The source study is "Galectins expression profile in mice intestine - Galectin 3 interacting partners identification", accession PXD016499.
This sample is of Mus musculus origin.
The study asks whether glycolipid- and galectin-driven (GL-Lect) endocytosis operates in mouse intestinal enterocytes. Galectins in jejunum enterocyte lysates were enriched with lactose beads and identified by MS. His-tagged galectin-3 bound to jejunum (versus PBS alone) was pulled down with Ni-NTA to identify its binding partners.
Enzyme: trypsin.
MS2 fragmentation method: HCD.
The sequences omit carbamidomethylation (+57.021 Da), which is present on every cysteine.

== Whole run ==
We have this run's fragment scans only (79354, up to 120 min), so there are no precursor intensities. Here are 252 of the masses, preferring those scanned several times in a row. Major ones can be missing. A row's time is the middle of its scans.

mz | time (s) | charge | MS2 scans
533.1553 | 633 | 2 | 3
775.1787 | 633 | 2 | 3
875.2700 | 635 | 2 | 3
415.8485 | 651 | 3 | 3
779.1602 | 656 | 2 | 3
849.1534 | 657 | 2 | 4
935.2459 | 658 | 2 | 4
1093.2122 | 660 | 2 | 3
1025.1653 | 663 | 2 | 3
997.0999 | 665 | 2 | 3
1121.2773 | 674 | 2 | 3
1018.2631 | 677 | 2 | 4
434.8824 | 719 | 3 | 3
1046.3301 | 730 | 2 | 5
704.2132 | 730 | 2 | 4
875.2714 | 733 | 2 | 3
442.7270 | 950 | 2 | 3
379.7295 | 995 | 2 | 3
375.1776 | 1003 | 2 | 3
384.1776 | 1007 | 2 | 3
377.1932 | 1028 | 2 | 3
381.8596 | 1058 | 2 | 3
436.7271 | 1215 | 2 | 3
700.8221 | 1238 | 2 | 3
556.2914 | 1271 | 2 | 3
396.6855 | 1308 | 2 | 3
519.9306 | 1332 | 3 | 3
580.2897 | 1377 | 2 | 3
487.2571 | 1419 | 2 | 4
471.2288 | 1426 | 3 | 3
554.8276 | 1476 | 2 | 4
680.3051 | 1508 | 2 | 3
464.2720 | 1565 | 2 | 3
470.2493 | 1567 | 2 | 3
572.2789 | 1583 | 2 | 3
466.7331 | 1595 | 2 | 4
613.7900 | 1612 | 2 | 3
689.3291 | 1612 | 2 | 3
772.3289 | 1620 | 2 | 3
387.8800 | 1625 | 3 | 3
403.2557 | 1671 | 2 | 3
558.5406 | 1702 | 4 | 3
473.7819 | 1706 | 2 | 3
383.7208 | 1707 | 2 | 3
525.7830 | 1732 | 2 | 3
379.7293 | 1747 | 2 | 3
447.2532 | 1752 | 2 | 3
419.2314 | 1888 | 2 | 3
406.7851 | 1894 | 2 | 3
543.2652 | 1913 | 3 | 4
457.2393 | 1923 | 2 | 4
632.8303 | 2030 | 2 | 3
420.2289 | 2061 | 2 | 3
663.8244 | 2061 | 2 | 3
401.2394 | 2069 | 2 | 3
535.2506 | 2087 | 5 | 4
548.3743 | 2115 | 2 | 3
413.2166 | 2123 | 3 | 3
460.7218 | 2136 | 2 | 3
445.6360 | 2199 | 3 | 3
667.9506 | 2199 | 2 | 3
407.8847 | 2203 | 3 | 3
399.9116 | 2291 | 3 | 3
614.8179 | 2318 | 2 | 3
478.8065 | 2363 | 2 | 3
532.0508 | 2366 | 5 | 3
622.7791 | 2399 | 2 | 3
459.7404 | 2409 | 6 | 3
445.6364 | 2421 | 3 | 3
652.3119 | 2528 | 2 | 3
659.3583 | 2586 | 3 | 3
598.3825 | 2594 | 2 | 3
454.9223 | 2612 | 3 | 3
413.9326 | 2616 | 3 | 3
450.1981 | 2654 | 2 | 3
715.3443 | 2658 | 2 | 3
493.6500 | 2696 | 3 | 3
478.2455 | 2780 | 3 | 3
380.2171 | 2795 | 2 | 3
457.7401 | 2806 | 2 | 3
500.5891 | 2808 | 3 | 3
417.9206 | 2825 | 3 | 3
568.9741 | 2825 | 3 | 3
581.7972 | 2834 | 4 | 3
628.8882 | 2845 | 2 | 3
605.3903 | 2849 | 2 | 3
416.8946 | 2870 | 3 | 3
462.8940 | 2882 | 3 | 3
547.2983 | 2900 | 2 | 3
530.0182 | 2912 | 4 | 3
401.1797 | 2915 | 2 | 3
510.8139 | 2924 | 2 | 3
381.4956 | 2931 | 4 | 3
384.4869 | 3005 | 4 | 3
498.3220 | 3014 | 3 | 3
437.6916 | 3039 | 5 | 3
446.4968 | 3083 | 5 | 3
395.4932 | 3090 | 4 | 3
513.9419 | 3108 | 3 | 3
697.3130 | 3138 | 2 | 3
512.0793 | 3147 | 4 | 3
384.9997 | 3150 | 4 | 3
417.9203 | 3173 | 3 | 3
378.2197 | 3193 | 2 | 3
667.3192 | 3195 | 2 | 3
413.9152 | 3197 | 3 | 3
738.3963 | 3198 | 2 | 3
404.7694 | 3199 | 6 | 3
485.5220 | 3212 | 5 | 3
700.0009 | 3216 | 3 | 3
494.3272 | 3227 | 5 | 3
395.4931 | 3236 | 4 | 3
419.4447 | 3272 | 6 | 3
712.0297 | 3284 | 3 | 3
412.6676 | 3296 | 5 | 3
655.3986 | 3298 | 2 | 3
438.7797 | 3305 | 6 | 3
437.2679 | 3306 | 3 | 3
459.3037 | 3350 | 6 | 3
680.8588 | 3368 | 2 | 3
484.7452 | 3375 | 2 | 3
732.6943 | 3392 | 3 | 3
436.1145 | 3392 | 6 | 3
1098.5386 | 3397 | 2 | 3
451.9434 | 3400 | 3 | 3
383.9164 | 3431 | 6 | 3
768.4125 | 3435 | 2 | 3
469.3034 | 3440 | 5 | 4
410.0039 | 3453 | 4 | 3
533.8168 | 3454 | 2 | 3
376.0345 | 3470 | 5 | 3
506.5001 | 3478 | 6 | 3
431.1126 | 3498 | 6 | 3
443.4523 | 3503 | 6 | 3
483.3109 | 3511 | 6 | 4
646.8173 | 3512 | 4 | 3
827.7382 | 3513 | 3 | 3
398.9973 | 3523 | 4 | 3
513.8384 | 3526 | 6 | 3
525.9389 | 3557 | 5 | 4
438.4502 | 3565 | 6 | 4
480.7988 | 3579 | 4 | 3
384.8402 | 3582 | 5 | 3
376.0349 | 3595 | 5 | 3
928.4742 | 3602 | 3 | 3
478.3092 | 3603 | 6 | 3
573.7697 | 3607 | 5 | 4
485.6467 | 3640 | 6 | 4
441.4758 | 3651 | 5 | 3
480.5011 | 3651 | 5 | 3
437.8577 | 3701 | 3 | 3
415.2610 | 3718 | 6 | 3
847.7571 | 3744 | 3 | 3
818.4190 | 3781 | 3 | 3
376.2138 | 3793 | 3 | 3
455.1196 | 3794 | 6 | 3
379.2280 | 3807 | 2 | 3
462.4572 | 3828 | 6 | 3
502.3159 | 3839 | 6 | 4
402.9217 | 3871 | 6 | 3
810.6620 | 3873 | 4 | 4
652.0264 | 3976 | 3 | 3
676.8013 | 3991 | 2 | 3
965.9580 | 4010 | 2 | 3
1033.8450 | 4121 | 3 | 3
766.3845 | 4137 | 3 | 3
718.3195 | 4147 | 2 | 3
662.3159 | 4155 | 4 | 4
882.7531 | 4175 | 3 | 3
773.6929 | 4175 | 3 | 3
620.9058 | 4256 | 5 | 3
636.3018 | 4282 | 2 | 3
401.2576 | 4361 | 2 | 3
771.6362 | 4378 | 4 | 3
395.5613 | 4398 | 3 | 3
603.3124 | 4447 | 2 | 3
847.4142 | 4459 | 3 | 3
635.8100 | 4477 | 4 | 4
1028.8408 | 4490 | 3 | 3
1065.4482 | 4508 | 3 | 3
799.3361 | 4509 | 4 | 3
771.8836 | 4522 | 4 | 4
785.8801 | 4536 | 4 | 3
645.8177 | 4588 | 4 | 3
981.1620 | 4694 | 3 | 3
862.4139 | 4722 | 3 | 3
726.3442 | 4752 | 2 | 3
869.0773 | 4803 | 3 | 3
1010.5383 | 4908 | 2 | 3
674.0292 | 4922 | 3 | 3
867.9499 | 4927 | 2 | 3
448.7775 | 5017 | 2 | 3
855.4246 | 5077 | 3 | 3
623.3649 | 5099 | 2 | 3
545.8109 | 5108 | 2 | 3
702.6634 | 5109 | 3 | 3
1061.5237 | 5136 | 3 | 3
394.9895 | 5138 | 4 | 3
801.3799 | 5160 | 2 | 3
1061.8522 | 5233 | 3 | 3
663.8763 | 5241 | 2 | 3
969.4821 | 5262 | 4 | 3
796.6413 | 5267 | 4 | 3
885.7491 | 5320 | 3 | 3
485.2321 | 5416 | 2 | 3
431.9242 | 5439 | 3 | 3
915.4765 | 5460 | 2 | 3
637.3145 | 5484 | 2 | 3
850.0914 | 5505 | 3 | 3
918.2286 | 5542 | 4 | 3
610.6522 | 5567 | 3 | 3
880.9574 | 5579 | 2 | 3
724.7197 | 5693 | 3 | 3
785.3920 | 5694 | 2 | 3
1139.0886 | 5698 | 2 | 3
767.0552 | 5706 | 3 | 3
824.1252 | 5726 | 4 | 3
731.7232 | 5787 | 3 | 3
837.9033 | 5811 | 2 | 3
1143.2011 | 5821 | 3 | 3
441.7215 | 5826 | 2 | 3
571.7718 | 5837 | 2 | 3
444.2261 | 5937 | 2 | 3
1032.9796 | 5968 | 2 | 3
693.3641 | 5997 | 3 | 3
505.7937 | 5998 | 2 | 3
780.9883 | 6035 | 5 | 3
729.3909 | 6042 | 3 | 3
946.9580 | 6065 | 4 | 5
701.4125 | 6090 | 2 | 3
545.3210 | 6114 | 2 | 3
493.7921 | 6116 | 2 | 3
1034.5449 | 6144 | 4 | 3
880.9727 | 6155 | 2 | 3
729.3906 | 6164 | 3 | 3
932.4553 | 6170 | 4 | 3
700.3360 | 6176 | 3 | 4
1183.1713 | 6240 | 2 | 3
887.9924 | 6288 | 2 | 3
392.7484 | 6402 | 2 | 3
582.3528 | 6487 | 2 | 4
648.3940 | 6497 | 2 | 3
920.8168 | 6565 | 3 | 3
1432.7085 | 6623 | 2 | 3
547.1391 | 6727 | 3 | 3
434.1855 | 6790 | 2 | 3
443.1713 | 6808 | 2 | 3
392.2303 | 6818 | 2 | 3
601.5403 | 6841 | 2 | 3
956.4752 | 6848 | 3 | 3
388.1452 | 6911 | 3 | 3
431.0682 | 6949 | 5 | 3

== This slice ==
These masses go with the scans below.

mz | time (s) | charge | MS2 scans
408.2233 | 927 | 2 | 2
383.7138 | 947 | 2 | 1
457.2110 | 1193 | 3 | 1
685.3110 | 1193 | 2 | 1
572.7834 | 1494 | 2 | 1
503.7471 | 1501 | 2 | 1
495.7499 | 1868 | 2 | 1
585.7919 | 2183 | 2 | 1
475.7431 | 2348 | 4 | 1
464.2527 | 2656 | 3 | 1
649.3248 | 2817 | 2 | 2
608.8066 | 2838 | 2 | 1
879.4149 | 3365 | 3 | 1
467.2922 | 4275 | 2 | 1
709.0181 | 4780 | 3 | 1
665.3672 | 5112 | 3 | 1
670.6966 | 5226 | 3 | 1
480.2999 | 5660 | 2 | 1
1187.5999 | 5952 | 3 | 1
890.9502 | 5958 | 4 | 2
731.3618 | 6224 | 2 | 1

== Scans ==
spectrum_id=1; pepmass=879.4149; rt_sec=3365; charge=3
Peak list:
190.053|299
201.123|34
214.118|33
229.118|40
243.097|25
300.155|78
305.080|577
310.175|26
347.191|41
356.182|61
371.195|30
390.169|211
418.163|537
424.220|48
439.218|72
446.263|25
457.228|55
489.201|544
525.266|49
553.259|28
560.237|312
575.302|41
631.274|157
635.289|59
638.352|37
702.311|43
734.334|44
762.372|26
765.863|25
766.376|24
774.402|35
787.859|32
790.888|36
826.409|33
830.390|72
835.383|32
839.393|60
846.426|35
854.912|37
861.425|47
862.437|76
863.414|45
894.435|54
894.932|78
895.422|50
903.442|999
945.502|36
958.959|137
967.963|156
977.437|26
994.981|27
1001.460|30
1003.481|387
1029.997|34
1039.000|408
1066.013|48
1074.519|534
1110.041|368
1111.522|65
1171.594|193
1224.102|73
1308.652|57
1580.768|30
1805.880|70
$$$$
Annotated peaks: y3 347.191, y4 446.263, y5 575.302, y7 846.426, y8 945.502, y10 1171.594, y11 1308.652, y13²⁺ 762.372, y14 1580.768, y14²⁺ 790.888, y15²⁺ 826.409, y16²⁺ 854.912, y17 1805.880, y17²⁺ 903.442, y18²⁺ 967.963, y19²⁺ 1003.481, y20²⁺ 1039.000, y21²⁺ 1074.519, y22²⁺ 1110.041, y24²⁺ 1224.102, b1 190.053, b2 305.080, b3 418.163, b4 489.201, b5 560.237, b6 631.274, b7 702.311, y17-H2O²⁺ 894.435, y17-NH3²⁺ 894.932, y18-H2O²⁺ 958.959, y20-H2O²⁺ 1029.997, y21-NH3²⁺ 1066.013, a3 390.169, int(DL-CO) 201.123, int(AAA) 214.118, int(DL) 229.118, int(DLA) 300.155, int(DLAA) 371.195
First choice: (ac)-M(ox)DLAAAAEPGAGSQHPEVRDEVAEK
ID confidence: 99%

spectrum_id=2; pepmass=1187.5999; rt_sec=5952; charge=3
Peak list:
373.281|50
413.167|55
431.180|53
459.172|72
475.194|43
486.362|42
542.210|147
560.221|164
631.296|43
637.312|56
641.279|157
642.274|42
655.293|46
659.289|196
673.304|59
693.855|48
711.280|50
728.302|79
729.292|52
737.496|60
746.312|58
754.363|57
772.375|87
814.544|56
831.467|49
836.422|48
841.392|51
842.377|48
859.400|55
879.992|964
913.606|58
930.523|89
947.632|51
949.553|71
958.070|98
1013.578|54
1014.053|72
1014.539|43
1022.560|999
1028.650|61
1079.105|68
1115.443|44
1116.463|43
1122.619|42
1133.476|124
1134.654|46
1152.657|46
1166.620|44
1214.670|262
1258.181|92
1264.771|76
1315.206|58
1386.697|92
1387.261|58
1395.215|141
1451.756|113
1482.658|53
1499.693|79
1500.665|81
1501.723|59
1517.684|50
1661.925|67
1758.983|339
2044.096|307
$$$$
Annotated peaks: y3 373.281, y4 486.362, y7 814.544, y8 913.606, y9 1028.650, y11 1264.771, y15 1661.925, y15²⁺ 831.467, y16 1758.983, y16²⁺ 879.992, y17²⁺ 930.523, y19 2044.096, y19²⁺ 1022.560, y20²⁺ 1079.105, y21²⁺ 1122.619, y23²⁺ 1214.670, y24²⁺ 1258.181, y25²⁺ 1315.206, y26²⁺ 1395.215, y27²⁺ 1451.756, b4 459.172, b5 560.221, b6 659.289, b7 772.375, b10 1133.476, b14 1517.684, y19-NH3²⁺ 1014.053, y26-NH3²⁺ 1386.697, b5-H2O 542.210, b6-H2O 641.279, b7-H2O 754.363, b10-NH3 1116.463, b14-H2O 1499.693, b14-NH3 1500.665, a4 431.180, a6 631.296
First choice: VEDDTVICNSPSSIPSTPPGQDHVDVSIQLLLK
ID confidence: 99%

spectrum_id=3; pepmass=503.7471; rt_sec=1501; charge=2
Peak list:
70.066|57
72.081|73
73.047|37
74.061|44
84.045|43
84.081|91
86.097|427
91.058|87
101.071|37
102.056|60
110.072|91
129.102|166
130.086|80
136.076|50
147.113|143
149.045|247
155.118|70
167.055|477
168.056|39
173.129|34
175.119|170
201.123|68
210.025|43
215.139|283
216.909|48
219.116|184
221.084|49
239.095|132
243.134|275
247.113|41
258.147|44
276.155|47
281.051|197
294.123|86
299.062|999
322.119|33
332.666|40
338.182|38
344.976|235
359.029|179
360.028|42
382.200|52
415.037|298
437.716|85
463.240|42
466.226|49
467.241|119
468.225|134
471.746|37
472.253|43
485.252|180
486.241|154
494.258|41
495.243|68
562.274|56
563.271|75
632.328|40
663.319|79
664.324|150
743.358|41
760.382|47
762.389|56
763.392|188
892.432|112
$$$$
Annotated peaks: y1 147.113, y2 276.155, y5 632.328, y6 760.382, b2 247.113, y1-H2O 129.102, y1-NH3 130.086, y2-H2O 258.147, y6-NH3 743.358, a2 219.116, precursor-CH4SO²⁺ 471.746, precursor-NH3²⁺ 495.243, immonium V 72.081, immonium E-H2O 84.045, immonium K-NH3 84.081, immonium L/I 86.097, immonium Q 101.071, immonium E 102.056
First choice: M(ox)VQLNEEK
ID confidence: 98%

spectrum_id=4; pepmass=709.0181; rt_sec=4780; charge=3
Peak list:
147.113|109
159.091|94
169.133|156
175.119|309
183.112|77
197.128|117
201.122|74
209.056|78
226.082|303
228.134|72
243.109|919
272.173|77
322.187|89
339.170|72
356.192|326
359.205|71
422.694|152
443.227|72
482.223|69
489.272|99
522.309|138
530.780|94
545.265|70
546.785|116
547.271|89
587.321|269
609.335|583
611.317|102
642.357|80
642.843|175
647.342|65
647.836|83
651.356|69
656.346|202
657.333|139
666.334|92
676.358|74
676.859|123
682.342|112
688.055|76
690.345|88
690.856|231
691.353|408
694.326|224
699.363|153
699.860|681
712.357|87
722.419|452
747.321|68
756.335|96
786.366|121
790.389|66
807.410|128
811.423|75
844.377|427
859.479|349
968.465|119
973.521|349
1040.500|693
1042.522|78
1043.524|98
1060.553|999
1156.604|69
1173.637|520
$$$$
Annotated peaks: y1 175.119, y2 272.173, y3 359.205, y5 545.265, y7 747.321, y8 844.377, y8²⁺ 422.694, y10 1040.500, y20³⁺ 666.334, b7 657.333, b8 786.366, b10-H2O 968.465
First choice: QSVAN(deam)GVEISVPVPSDADSPR
ID confidence: 70%
Lower-ranked matches: Q(deam)SVANGVEISVPVPSDADSPR, probability 5%

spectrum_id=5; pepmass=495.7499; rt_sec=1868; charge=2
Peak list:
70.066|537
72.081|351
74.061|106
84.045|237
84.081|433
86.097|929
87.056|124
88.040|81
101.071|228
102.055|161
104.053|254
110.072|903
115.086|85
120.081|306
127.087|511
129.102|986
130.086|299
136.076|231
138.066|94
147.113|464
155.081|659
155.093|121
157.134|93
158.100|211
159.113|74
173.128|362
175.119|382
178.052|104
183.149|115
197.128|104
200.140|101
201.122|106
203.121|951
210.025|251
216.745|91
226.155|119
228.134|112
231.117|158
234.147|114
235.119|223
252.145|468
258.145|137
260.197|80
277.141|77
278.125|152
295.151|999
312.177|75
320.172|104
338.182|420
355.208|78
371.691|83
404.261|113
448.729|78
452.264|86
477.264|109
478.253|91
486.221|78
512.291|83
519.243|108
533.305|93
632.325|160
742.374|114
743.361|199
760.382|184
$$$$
Relative to scan 3, this peptide measures about 15.99 Da lighter. Shared peaks include that scan's y1, y5 and y6. Moved by the same mass: scan 3's b2 to 231.117.
Annotated peaks: y1 147.113, y4 519.243, y5 632.325, y6 760.382, b2 231.117, y1-H2O 129.102, y1-NH3 130.086, y2-H2O 258.145, y6-H2O 742.374, y6-NH3 743.361, y6-H2O²⁺ 371.691, a2 203.121, int(LNEE) 486.221, immonium V 72.081, immonium E-H2O 84.045, immonium K-NH3 84.081, immonium L/I 86.097, immonium N 87.056, immonium Q 101.071, immonium E 102.055, immonium M 104.053
First choice: MVQLNEEK
ID confidence: 99%

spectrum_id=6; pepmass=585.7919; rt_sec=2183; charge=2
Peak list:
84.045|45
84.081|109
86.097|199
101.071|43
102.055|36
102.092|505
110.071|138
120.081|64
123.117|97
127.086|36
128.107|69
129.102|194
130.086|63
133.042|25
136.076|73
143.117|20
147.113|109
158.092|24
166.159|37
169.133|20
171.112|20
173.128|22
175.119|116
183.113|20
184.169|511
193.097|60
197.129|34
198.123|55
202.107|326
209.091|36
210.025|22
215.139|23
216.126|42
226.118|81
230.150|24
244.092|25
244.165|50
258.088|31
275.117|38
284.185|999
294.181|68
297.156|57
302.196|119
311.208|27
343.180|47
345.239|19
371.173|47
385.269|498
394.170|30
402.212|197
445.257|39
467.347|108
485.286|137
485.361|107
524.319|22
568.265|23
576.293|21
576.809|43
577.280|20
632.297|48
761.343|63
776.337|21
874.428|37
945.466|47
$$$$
Annotated peaks: y1 175.119, y5 632.297, y6 761.343, y7 874.428, y8 945.466, b2 226.118, b3 297.156, y1-NH3 158.092, b2-NH3 209.091, a1 127.086, a2 198.123, precursor-NH3²⁺ 577.280, immonium E-H2O 84.045, immonium L/I 86.097, immonium Q 101.071, immonium E 102.055
First choice: (+26)-QAALEEEQAR
ID confidence: 35%

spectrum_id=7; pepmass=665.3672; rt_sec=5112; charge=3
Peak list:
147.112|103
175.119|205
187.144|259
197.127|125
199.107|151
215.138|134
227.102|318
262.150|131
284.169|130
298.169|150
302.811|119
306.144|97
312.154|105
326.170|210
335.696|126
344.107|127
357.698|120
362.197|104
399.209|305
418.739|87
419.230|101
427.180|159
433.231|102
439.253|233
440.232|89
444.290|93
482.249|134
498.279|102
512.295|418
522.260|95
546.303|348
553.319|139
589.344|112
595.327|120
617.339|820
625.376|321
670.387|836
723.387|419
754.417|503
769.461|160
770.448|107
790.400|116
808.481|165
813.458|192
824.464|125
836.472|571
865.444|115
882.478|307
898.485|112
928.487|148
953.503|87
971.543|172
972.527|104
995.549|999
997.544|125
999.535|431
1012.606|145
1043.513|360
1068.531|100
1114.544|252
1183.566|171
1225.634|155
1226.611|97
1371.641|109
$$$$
Annotated peaks: y1 175.119, y4 444.290, y6 670.387, y6²⁺ 335.696, y7 769.461, y9 995.549, y9²⁺ 498.279, b4 482.249, b5 595.327, b5²⁺ 298.169, b6 723.387, b6²⁺ 362.197, b7 836.472, b7²⁺ 418.739, b8 999.535, b10 1225.634, a7 808.481, a8 971.543, precursor²⁺ 997.544, int(PEV) 326.170, int(PEVL) 439.253
First choice: (+26)-RGQNIQLYPEVPEVLGR
ID confidence: 60%

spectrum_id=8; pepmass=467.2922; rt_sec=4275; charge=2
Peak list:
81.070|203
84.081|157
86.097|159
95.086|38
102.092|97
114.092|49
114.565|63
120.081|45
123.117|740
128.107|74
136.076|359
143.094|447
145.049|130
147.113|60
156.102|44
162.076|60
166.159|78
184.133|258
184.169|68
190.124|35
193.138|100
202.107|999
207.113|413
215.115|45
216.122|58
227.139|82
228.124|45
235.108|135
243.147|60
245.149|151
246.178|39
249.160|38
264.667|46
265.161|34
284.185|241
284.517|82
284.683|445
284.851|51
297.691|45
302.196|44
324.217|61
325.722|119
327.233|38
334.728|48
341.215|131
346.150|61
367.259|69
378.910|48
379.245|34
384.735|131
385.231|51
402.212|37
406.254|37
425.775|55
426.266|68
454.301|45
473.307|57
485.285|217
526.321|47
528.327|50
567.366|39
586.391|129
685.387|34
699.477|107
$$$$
Annotated peaks: y1 147.113, y2 246.178, y4 473.307, y5 586.391, y6 699.477, b2 235.108, a2 207.113, immonium K-NH3 84.081, immonium L/I 86.097, immonium Y 136.076
First choice: AYILNLVK
ID confidence: 95%

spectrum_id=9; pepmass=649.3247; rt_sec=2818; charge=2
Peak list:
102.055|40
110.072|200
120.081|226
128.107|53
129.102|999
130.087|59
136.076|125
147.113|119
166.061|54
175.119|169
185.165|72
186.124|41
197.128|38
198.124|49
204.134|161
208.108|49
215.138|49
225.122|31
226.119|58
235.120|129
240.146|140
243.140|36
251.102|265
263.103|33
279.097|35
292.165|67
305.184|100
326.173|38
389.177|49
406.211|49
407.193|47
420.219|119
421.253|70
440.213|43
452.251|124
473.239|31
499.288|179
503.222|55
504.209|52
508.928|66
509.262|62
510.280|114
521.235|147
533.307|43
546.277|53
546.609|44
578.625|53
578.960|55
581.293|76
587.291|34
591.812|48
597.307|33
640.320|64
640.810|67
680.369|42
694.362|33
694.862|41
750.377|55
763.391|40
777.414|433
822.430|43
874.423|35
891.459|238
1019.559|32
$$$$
Annotated peaks: y1 147.113, y2 204.134, y3 305.184, y4 452.251, y5 581.293, y7 777.414, y8 891.459, y9 1019.559, y9²⁺ 510.280, y10²⁺ 591.812, b2 279.097, b3 407.193, b4 521.235, y1-H2O 129.102, y1-NH3 130.087, y2-H2O 186.124, y8-NH3 874.423, b4-H2O 503.222, b4-NH3 504.209, a2 251.102, precursor-H2O²⁺ 640.320, precursor-NH3²⁺ 640.810, int(PV) 197.128, int(YK) 292.165, int(PVE) 326.173, int(YKN) 406.211, int(NPVE) 440.213, int(PVEF) 473.239, immonium E 102.055, immonium F 120.081, immonium Y 136.076
First choice: DYKNPVEFTGK
ID confidence: 99%

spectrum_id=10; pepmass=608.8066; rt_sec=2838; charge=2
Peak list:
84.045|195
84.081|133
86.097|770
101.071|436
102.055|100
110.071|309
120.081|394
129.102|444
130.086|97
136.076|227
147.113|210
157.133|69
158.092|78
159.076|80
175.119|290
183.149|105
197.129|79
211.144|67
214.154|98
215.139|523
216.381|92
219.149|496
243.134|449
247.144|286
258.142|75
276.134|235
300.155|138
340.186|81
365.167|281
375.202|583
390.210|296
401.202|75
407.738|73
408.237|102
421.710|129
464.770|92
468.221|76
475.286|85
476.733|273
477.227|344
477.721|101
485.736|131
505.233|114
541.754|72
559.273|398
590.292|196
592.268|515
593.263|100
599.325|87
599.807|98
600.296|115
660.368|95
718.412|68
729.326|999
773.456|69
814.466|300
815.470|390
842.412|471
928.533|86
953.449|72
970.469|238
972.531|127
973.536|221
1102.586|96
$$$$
Annotated peaks: y1 175.119, y3 390.210, y4 505.233, y5 592.268, y6 729.326, y6²⁺ 365.167, y7 842.412, y7²⁺ 421.710, y8 970.469, y8²⁺ 485.736, y9²⁺ 559.273, b2 247.144, b3 375.202, y1-NH3 158.092, y8-NH3 953.449, y8-H2O²⁺ 476.733, y8-NH3²⁺ 477.227, a2 219.149, precursor-H2O²⁺ 599.807, precursor-NH3²⁺ 600.296, int(FQ) 276.134, immonium Q-NH3 84.045, immonium L/I 86.097, immonium Q 101.071, immonium H 110.071, immonium F 120.081
First choice: VFQIHSDSQR
ID confidence: 99%

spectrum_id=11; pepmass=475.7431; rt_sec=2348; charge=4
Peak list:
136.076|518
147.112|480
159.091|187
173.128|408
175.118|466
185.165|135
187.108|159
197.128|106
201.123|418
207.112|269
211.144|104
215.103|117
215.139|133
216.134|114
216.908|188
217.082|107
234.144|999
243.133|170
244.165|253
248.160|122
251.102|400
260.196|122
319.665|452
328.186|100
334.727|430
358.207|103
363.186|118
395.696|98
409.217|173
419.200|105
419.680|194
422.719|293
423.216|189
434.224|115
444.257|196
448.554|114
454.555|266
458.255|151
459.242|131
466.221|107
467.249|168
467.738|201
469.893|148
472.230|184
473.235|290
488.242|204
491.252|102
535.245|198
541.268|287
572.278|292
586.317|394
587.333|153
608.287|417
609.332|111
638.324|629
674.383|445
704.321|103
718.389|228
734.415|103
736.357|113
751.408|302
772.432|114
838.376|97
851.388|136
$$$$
Annotated peaks: y1 147.112, y2 244.165, y3 358.207, y4 473.235, y5 586.317, b7²⁺ 472.230, b11²⁺ 608.287
First choice: RLTFCHQGSAGVLDNPK
ID confidence: 90%

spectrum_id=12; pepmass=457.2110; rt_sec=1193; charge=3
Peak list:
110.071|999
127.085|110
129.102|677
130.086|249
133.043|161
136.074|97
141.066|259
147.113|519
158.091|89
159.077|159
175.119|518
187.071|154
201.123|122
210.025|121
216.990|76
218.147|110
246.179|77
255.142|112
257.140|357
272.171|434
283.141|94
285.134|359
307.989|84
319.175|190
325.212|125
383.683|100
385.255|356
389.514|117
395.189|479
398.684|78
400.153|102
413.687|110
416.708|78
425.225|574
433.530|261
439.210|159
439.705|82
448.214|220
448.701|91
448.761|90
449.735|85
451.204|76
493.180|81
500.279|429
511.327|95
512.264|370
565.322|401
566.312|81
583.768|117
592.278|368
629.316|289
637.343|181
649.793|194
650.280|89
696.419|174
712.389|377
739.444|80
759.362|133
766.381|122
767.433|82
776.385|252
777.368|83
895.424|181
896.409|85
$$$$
Annotated peaks: y1 175.119, y2 272.171, y3 385.255, y4 500.279, y5 637.343, y5²⁺ 319.175, y6 766.381, y7 895.424, y7²⁺ 448.214, y8²⁺ 512.264, y9²⁺ 592.278, y9³⁺ 395.189, y10²⁺ 649.793, y10³⁺ 433.530, b2 187.071, b8²⁺ 493.180, y1-NH3 158.091, y2-NH3 255.142, y7-H2O²⁺ 439.210, y7-NH3²⁺ 439.705, y9-NH3²⁺ 583.768, a2 159.077, precursor-H2O³⁺ 451.204, immonium H 110.071, immonium C(cam) 133.043
First choice: ADCKEEHDIPR
ID confidence: 99%

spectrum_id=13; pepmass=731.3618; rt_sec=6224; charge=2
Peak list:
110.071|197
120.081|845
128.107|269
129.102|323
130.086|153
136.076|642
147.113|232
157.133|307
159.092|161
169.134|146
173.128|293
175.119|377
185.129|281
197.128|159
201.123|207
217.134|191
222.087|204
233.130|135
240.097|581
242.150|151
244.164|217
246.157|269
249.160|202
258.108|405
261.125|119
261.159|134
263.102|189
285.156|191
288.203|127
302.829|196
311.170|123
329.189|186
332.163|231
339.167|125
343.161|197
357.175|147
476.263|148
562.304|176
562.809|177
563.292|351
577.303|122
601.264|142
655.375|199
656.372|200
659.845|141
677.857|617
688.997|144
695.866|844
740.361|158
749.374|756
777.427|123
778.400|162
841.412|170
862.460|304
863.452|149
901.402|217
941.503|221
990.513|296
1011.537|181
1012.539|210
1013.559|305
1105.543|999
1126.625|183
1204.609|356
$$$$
Annotated peaks: y1 175.119, y3 329.189, y4 476.263, y5 563.292, y6 749.374, y7 862.460, y8 990.513, y9 1105.543, y10 1204.609, b2 258.108, b3 357.175, b2-H2O 240.097, b3-H2O 339.167, int(VDQ) 343.161, immonium F 120.081, immonium W 159.092
First choice: (ac)-NTVDQIWSFGPR
ID confidence: 85%

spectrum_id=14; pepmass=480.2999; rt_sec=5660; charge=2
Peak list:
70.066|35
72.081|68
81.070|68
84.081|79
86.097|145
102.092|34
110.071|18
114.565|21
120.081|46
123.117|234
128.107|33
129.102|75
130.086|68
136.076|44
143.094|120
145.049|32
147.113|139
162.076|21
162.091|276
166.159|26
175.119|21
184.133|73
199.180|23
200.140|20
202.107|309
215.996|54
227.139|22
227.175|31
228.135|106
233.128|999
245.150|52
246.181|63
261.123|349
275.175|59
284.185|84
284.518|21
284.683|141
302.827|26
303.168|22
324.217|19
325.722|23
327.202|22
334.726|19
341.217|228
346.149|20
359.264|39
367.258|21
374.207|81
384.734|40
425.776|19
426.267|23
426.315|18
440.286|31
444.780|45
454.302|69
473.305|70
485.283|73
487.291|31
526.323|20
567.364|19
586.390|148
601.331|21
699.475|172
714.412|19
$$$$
Against scan 8, the neutral mass is about 26.02 Da heavier. The peaks in common include that scan's y1, y2, y4, y5 and y6. Shifted by that mass: scan 8's b2 to 261.123.
Annotated peaks: y1 147.113, y2 246.181, y3 359.264, y4 473.305, y5 586.390, y6 699.475, b2 261.123, b3 374.207, b4 487.291, b5 601.331, b6 714.412, y1-H2O 129.102, y1-NH3 130.086, a1 70.066, a2 233.128, int(IL-CO) 199.180, int(LN-CO) 200.140, int(IL) 227.175, int(LN) 228.135, int(NLV) 327.202, int(ILN) 341.217, int(LNLV) 440.286, int(ILNL) 454.302, immonium V 72.081, immonium K-NH3 84.081, immonium L/I 86.097, immonium Y 136.076
First choice: (+26)-AYILNLVK
ID confidence: 80%

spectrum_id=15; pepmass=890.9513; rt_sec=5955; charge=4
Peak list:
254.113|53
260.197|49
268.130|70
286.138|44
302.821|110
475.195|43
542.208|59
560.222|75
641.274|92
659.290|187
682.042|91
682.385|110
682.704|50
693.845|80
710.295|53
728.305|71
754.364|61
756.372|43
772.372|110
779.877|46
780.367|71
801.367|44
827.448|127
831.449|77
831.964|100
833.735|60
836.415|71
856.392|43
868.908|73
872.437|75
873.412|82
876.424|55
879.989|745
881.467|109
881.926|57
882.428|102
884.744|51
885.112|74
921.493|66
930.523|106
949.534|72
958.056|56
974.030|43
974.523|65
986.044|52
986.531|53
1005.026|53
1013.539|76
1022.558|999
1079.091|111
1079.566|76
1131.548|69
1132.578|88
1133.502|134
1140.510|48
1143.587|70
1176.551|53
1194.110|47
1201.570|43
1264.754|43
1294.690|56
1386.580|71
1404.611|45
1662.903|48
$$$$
The same neutral mass as scan 2, at another charge and at about the same time. Shared peaks include that scan's b6, b7, y11, y15²⁺, y16²⁺, y17²⁺, y19²⁺ and y20²⁺.
Annotated peaks: y2 260.197, y11 1264.754, y15²⁺ 831.449, y16²⁺ 879.989, y17²⁺ 930.523, y18²⁺ 974.030, y19²⁺ 1022.558, y19³⁺ 682.042, y20²⁺ 1079.091, b5 560.222, b6 659.290, b7 772.372, b13 1404.611, y17-H2O²⁺ 921.493, y19-H2O²⁺ 1013.539, b5-H2O 542.208, b6-H2O 641.274, b7-H2O 754.364, b13-H2O 1386.580, int(PST-H2O) 268.130, int(PST) 286.138, int(ICNS) 475.195
First choice: VEDDTVICNSPSSIPSTPPGQDHVDVSIQLLLK
ID confidence: 90%

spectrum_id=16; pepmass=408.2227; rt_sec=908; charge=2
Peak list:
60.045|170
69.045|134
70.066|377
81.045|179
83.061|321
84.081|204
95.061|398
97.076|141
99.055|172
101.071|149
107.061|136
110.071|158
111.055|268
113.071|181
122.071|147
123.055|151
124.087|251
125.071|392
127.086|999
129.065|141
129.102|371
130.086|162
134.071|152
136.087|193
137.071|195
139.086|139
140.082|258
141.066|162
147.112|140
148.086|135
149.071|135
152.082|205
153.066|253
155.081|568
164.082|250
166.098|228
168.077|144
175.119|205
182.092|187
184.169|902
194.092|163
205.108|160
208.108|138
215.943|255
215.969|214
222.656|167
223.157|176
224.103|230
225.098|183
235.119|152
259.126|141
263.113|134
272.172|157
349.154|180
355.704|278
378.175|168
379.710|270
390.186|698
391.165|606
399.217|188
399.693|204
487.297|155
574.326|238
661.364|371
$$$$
Annotated peaks: y1 175.119, y2 272.172, y4 487.297, y5 574.326, y6 661.364, y7²⁺ 379.710, b2 155.081, b2-H2O 137.071, b3-H2O 224.103, a2 127.086, precursor-H2O²⁺ 399.217, immonium S 60.045, immonium P 70.066, immonium K-NH3 84.081
First choice: GPSSSKPR
ID confidence: 99%

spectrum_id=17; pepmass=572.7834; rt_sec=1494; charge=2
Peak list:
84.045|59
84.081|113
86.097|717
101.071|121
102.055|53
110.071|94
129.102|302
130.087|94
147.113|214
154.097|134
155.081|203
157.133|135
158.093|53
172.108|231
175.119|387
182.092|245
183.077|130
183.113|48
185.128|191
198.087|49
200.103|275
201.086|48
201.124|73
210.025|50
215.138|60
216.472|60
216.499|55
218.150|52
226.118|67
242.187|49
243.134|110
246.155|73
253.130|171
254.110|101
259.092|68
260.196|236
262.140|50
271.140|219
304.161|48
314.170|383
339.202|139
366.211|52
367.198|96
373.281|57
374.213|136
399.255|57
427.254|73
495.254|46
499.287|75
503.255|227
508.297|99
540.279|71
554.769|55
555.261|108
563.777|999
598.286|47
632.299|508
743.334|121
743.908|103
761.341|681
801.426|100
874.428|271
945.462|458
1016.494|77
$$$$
Annotated peaks: y1 175.119, y2 246.155, y3 374.213, y4 503.255, y5 632.299, y6 761.341, y7 874.428, y8 945.462, y9 1016.494, b2 200.103, b3 271.140, y1-NH3 158.093, y6-H2O 743.334, b2-H2O 182.092, b2-NH3 183.077, b3-H2O 253.130, b3-NH3 254.110, b4-H2O 366.211, b4-NH3 367.198, b5-H2O 495.254, a1 101.071, a2 172.108, precursor-H2O²⁺ 563.777, int(AL-CO) 157.133, int(AL) 185.128, int(LE-CO) 215.138, int(LE) 243.134, int(EE) 259.092, int(ALE) 314.170, immonium E-H2O 84.045, immonium L/I 86.097, immonium E 102.055
First choice: QAALEEEQAR
ID confidence: 99%

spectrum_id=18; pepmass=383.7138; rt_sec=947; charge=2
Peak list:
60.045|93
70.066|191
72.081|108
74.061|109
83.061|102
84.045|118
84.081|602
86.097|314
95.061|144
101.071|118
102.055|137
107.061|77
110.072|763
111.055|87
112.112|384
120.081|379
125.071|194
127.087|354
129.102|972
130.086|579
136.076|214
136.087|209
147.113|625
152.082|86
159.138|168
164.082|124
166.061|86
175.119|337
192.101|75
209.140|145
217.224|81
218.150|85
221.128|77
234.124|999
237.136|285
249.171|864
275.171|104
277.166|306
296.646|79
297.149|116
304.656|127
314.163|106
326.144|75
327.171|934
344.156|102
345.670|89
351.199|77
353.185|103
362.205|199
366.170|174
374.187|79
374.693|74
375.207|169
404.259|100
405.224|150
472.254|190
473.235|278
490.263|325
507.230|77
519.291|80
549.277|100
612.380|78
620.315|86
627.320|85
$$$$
Annotated peaks: y1 147.113, y2 218.150, y3 275.171, y4 362.205, y5 490.263, y6 627.320, y6²⁺ 314.163, b2 277.166, b3 405.224, b5 549.277, b6 620.315, y1-H2O 129.102, y1-NH3 130.086, y5-H2O 472.254, y5-NH3 473.235, a1 112.112, a2 249.171, int(QSGA) 344.156, immonium S 60.045, immonium Q-NH3 84.045, immonium K-NH3 84.081, immonium L/I 86.097, immonium Q 101.071, immonium H 110.072
First choice: (+26)-IHQSGAK
ID confidence: 85%

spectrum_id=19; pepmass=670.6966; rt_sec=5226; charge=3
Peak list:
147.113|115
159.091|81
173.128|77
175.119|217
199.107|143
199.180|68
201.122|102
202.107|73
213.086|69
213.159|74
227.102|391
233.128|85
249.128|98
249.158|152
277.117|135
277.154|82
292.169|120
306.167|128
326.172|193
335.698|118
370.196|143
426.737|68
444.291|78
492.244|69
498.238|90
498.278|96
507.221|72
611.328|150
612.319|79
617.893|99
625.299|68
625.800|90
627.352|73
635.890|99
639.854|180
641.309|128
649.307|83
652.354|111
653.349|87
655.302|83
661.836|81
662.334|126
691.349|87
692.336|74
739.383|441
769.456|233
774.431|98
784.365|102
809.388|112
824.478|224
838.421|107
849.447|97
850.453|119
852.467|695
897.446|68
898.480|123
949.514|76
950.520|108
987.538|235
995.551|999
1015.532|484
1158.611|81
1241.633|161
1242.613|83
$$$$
Annotated peaks: y1 175.119, y4 444.291, y6²⁺ 335.698, y7 769.456, y9 995.551, y9²⁺ 498.278, y10 1158.611, b4 498.238, b5 611.328, b5²⁺ 306.167, b6 739.383, b6²⁺ 370.196, b7 852.467, b7²⁺ 426.737, b8 1015.532, b10 1241.633, y11-H2O²⁺ 627.352, b11-NH3²⁺ 662.334, a7 824.478, a8 987.538, int(PE-CO) 199.107, int(VL) 213.159, int(PE) 227.102, int(LY-CO) 249.158, int(LY) 277.154, int(PEV) 326.172
First choice: (ac)-RGQNIQLYPEVPEVLGR
ID confidence: 65%

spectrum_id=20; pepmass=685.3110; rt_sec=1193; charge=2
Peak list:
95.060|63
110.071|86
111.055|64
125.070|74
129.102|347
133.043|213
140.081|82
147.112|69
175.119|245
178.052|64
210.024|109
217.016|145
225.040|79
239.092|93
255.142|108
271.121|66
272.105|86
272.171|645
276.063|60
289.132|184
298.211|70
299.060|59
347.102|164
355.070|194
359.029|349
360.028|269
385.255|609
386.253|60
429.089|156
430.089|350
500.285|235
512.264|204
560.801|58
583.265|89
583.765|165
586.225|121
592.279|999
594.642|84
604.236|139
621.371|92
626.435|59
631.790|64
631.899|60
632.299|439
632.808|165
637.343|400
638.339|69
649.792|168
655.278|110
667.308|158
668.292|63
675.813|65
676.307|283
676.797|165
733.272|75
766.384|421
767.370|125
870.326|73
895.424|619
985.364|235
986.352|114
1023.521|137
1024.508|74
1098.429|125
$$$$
Same neutral mass as scan 12, at another charge and at about the same time. Shared peaks include that scan's y3, y4, y5, y6, y7, y8²⁺, y9²⁺ and y10²⁺.
Annotated peaks: y1 175.119, y2 272.171, y3 385.255, y4 500.285, y5 637.343, y6 766.384, y7 895.424, y8 1023.521, y8²⁺ 512.264, y9²⁺ 592.279, y10²⁺ 649.792, b3 347.102, b5 604.236, b8 985.364, y2-NH3 255.142, y9-NH3²⁺ 583.765, b5-H2O 586.225, precursor-H2O²⁺ 676.307, precursor-NH3²⁺ 676.797, int(DC) 276.063, int(CK) 289.132, immonium H 110.071, immonium C(cam) 133.043
First choice: ADCKEEHDIPR
ID confidence: 99%

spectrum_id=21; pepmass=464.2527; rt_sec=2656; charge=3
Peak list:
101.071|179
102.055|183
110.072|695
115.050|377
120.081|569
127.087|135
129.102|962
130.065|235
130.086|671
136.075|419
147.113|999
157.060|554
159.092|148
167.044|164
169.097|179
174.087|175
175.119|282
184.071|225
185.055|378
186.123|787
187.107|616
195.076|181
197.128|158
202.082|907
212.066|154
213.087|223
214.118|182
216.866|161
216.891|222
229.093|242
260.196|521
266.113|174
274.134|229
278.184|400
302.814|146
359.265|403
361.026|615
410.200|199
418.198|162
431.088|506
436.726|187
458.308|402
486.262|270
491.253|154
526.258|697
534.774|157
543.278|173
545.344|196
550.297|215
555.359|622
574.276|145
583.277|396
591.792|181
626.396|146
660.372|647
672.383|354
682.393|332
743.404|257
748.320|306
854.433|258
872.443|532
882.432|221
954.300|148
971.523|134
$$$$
Annotated peaks: y1 175.119, y4 458.308, y5 555.359, y5²⁺ 278.184, y6 626.396, b4-H2O 410.200, b5-H2O²⁺ 274.134, b7-NH3 748.320, a1 101.071, immonium E 102.055, immonium H 110.072
First choice: QEAVHAEAPGLLR
ID confidence: 90%

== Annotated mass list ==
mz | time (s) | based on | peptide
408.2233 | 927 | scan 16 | GPSSSKPR
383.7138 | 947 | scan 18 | (+26)-IHQSGAK
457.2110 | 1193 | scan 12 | ADCKEEHDIPR
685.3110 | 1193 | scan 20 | ADCKEEHDIPR
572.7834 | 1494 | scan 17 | QAALEEEQAR
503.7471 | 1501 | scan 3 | M(ox)VQLNEEK
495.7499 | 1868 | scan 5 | MVQLNEEK
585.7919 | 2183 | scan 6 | (+26)-QAALEEEQAR (only a guess)
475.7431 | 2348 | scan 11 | RLTFCHQGSAGVLDNPK
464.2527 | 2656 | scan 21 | QEAVHAEAPGLLR
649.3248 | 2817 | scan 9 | DYKNPVEFTGK
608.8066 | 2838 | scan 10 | VFQIHSDSQR
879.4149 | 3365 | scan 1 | (ac)-M(ox)DLAAAAEPGAGSQHPEVRDEVAEK
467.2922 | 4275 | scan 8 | AYILNLVK
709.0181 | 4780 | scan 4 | QSVAN(deam)GVEISVPVPSDADSPR (uncertain)
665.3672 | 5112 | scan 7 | (+26)-RGQNIQLYPEVPEVLGR (uncertain)
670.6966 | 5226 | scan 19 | (ac)-RGQNIQLYPEVPEVLGR (uncertain)
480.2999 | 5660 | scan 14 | (+26)-AYILNLVK (uncertain)
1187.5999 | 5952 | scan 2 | VEDDTVICNSPSSIPSTPPGQDHVDVSIQLLLK
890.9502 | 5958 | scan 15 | VEDDTVICNSPSSIPSTPPGQDHVDVSIQLLLK
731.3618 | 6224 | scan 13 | (ac)-NTVDQIWSFGPR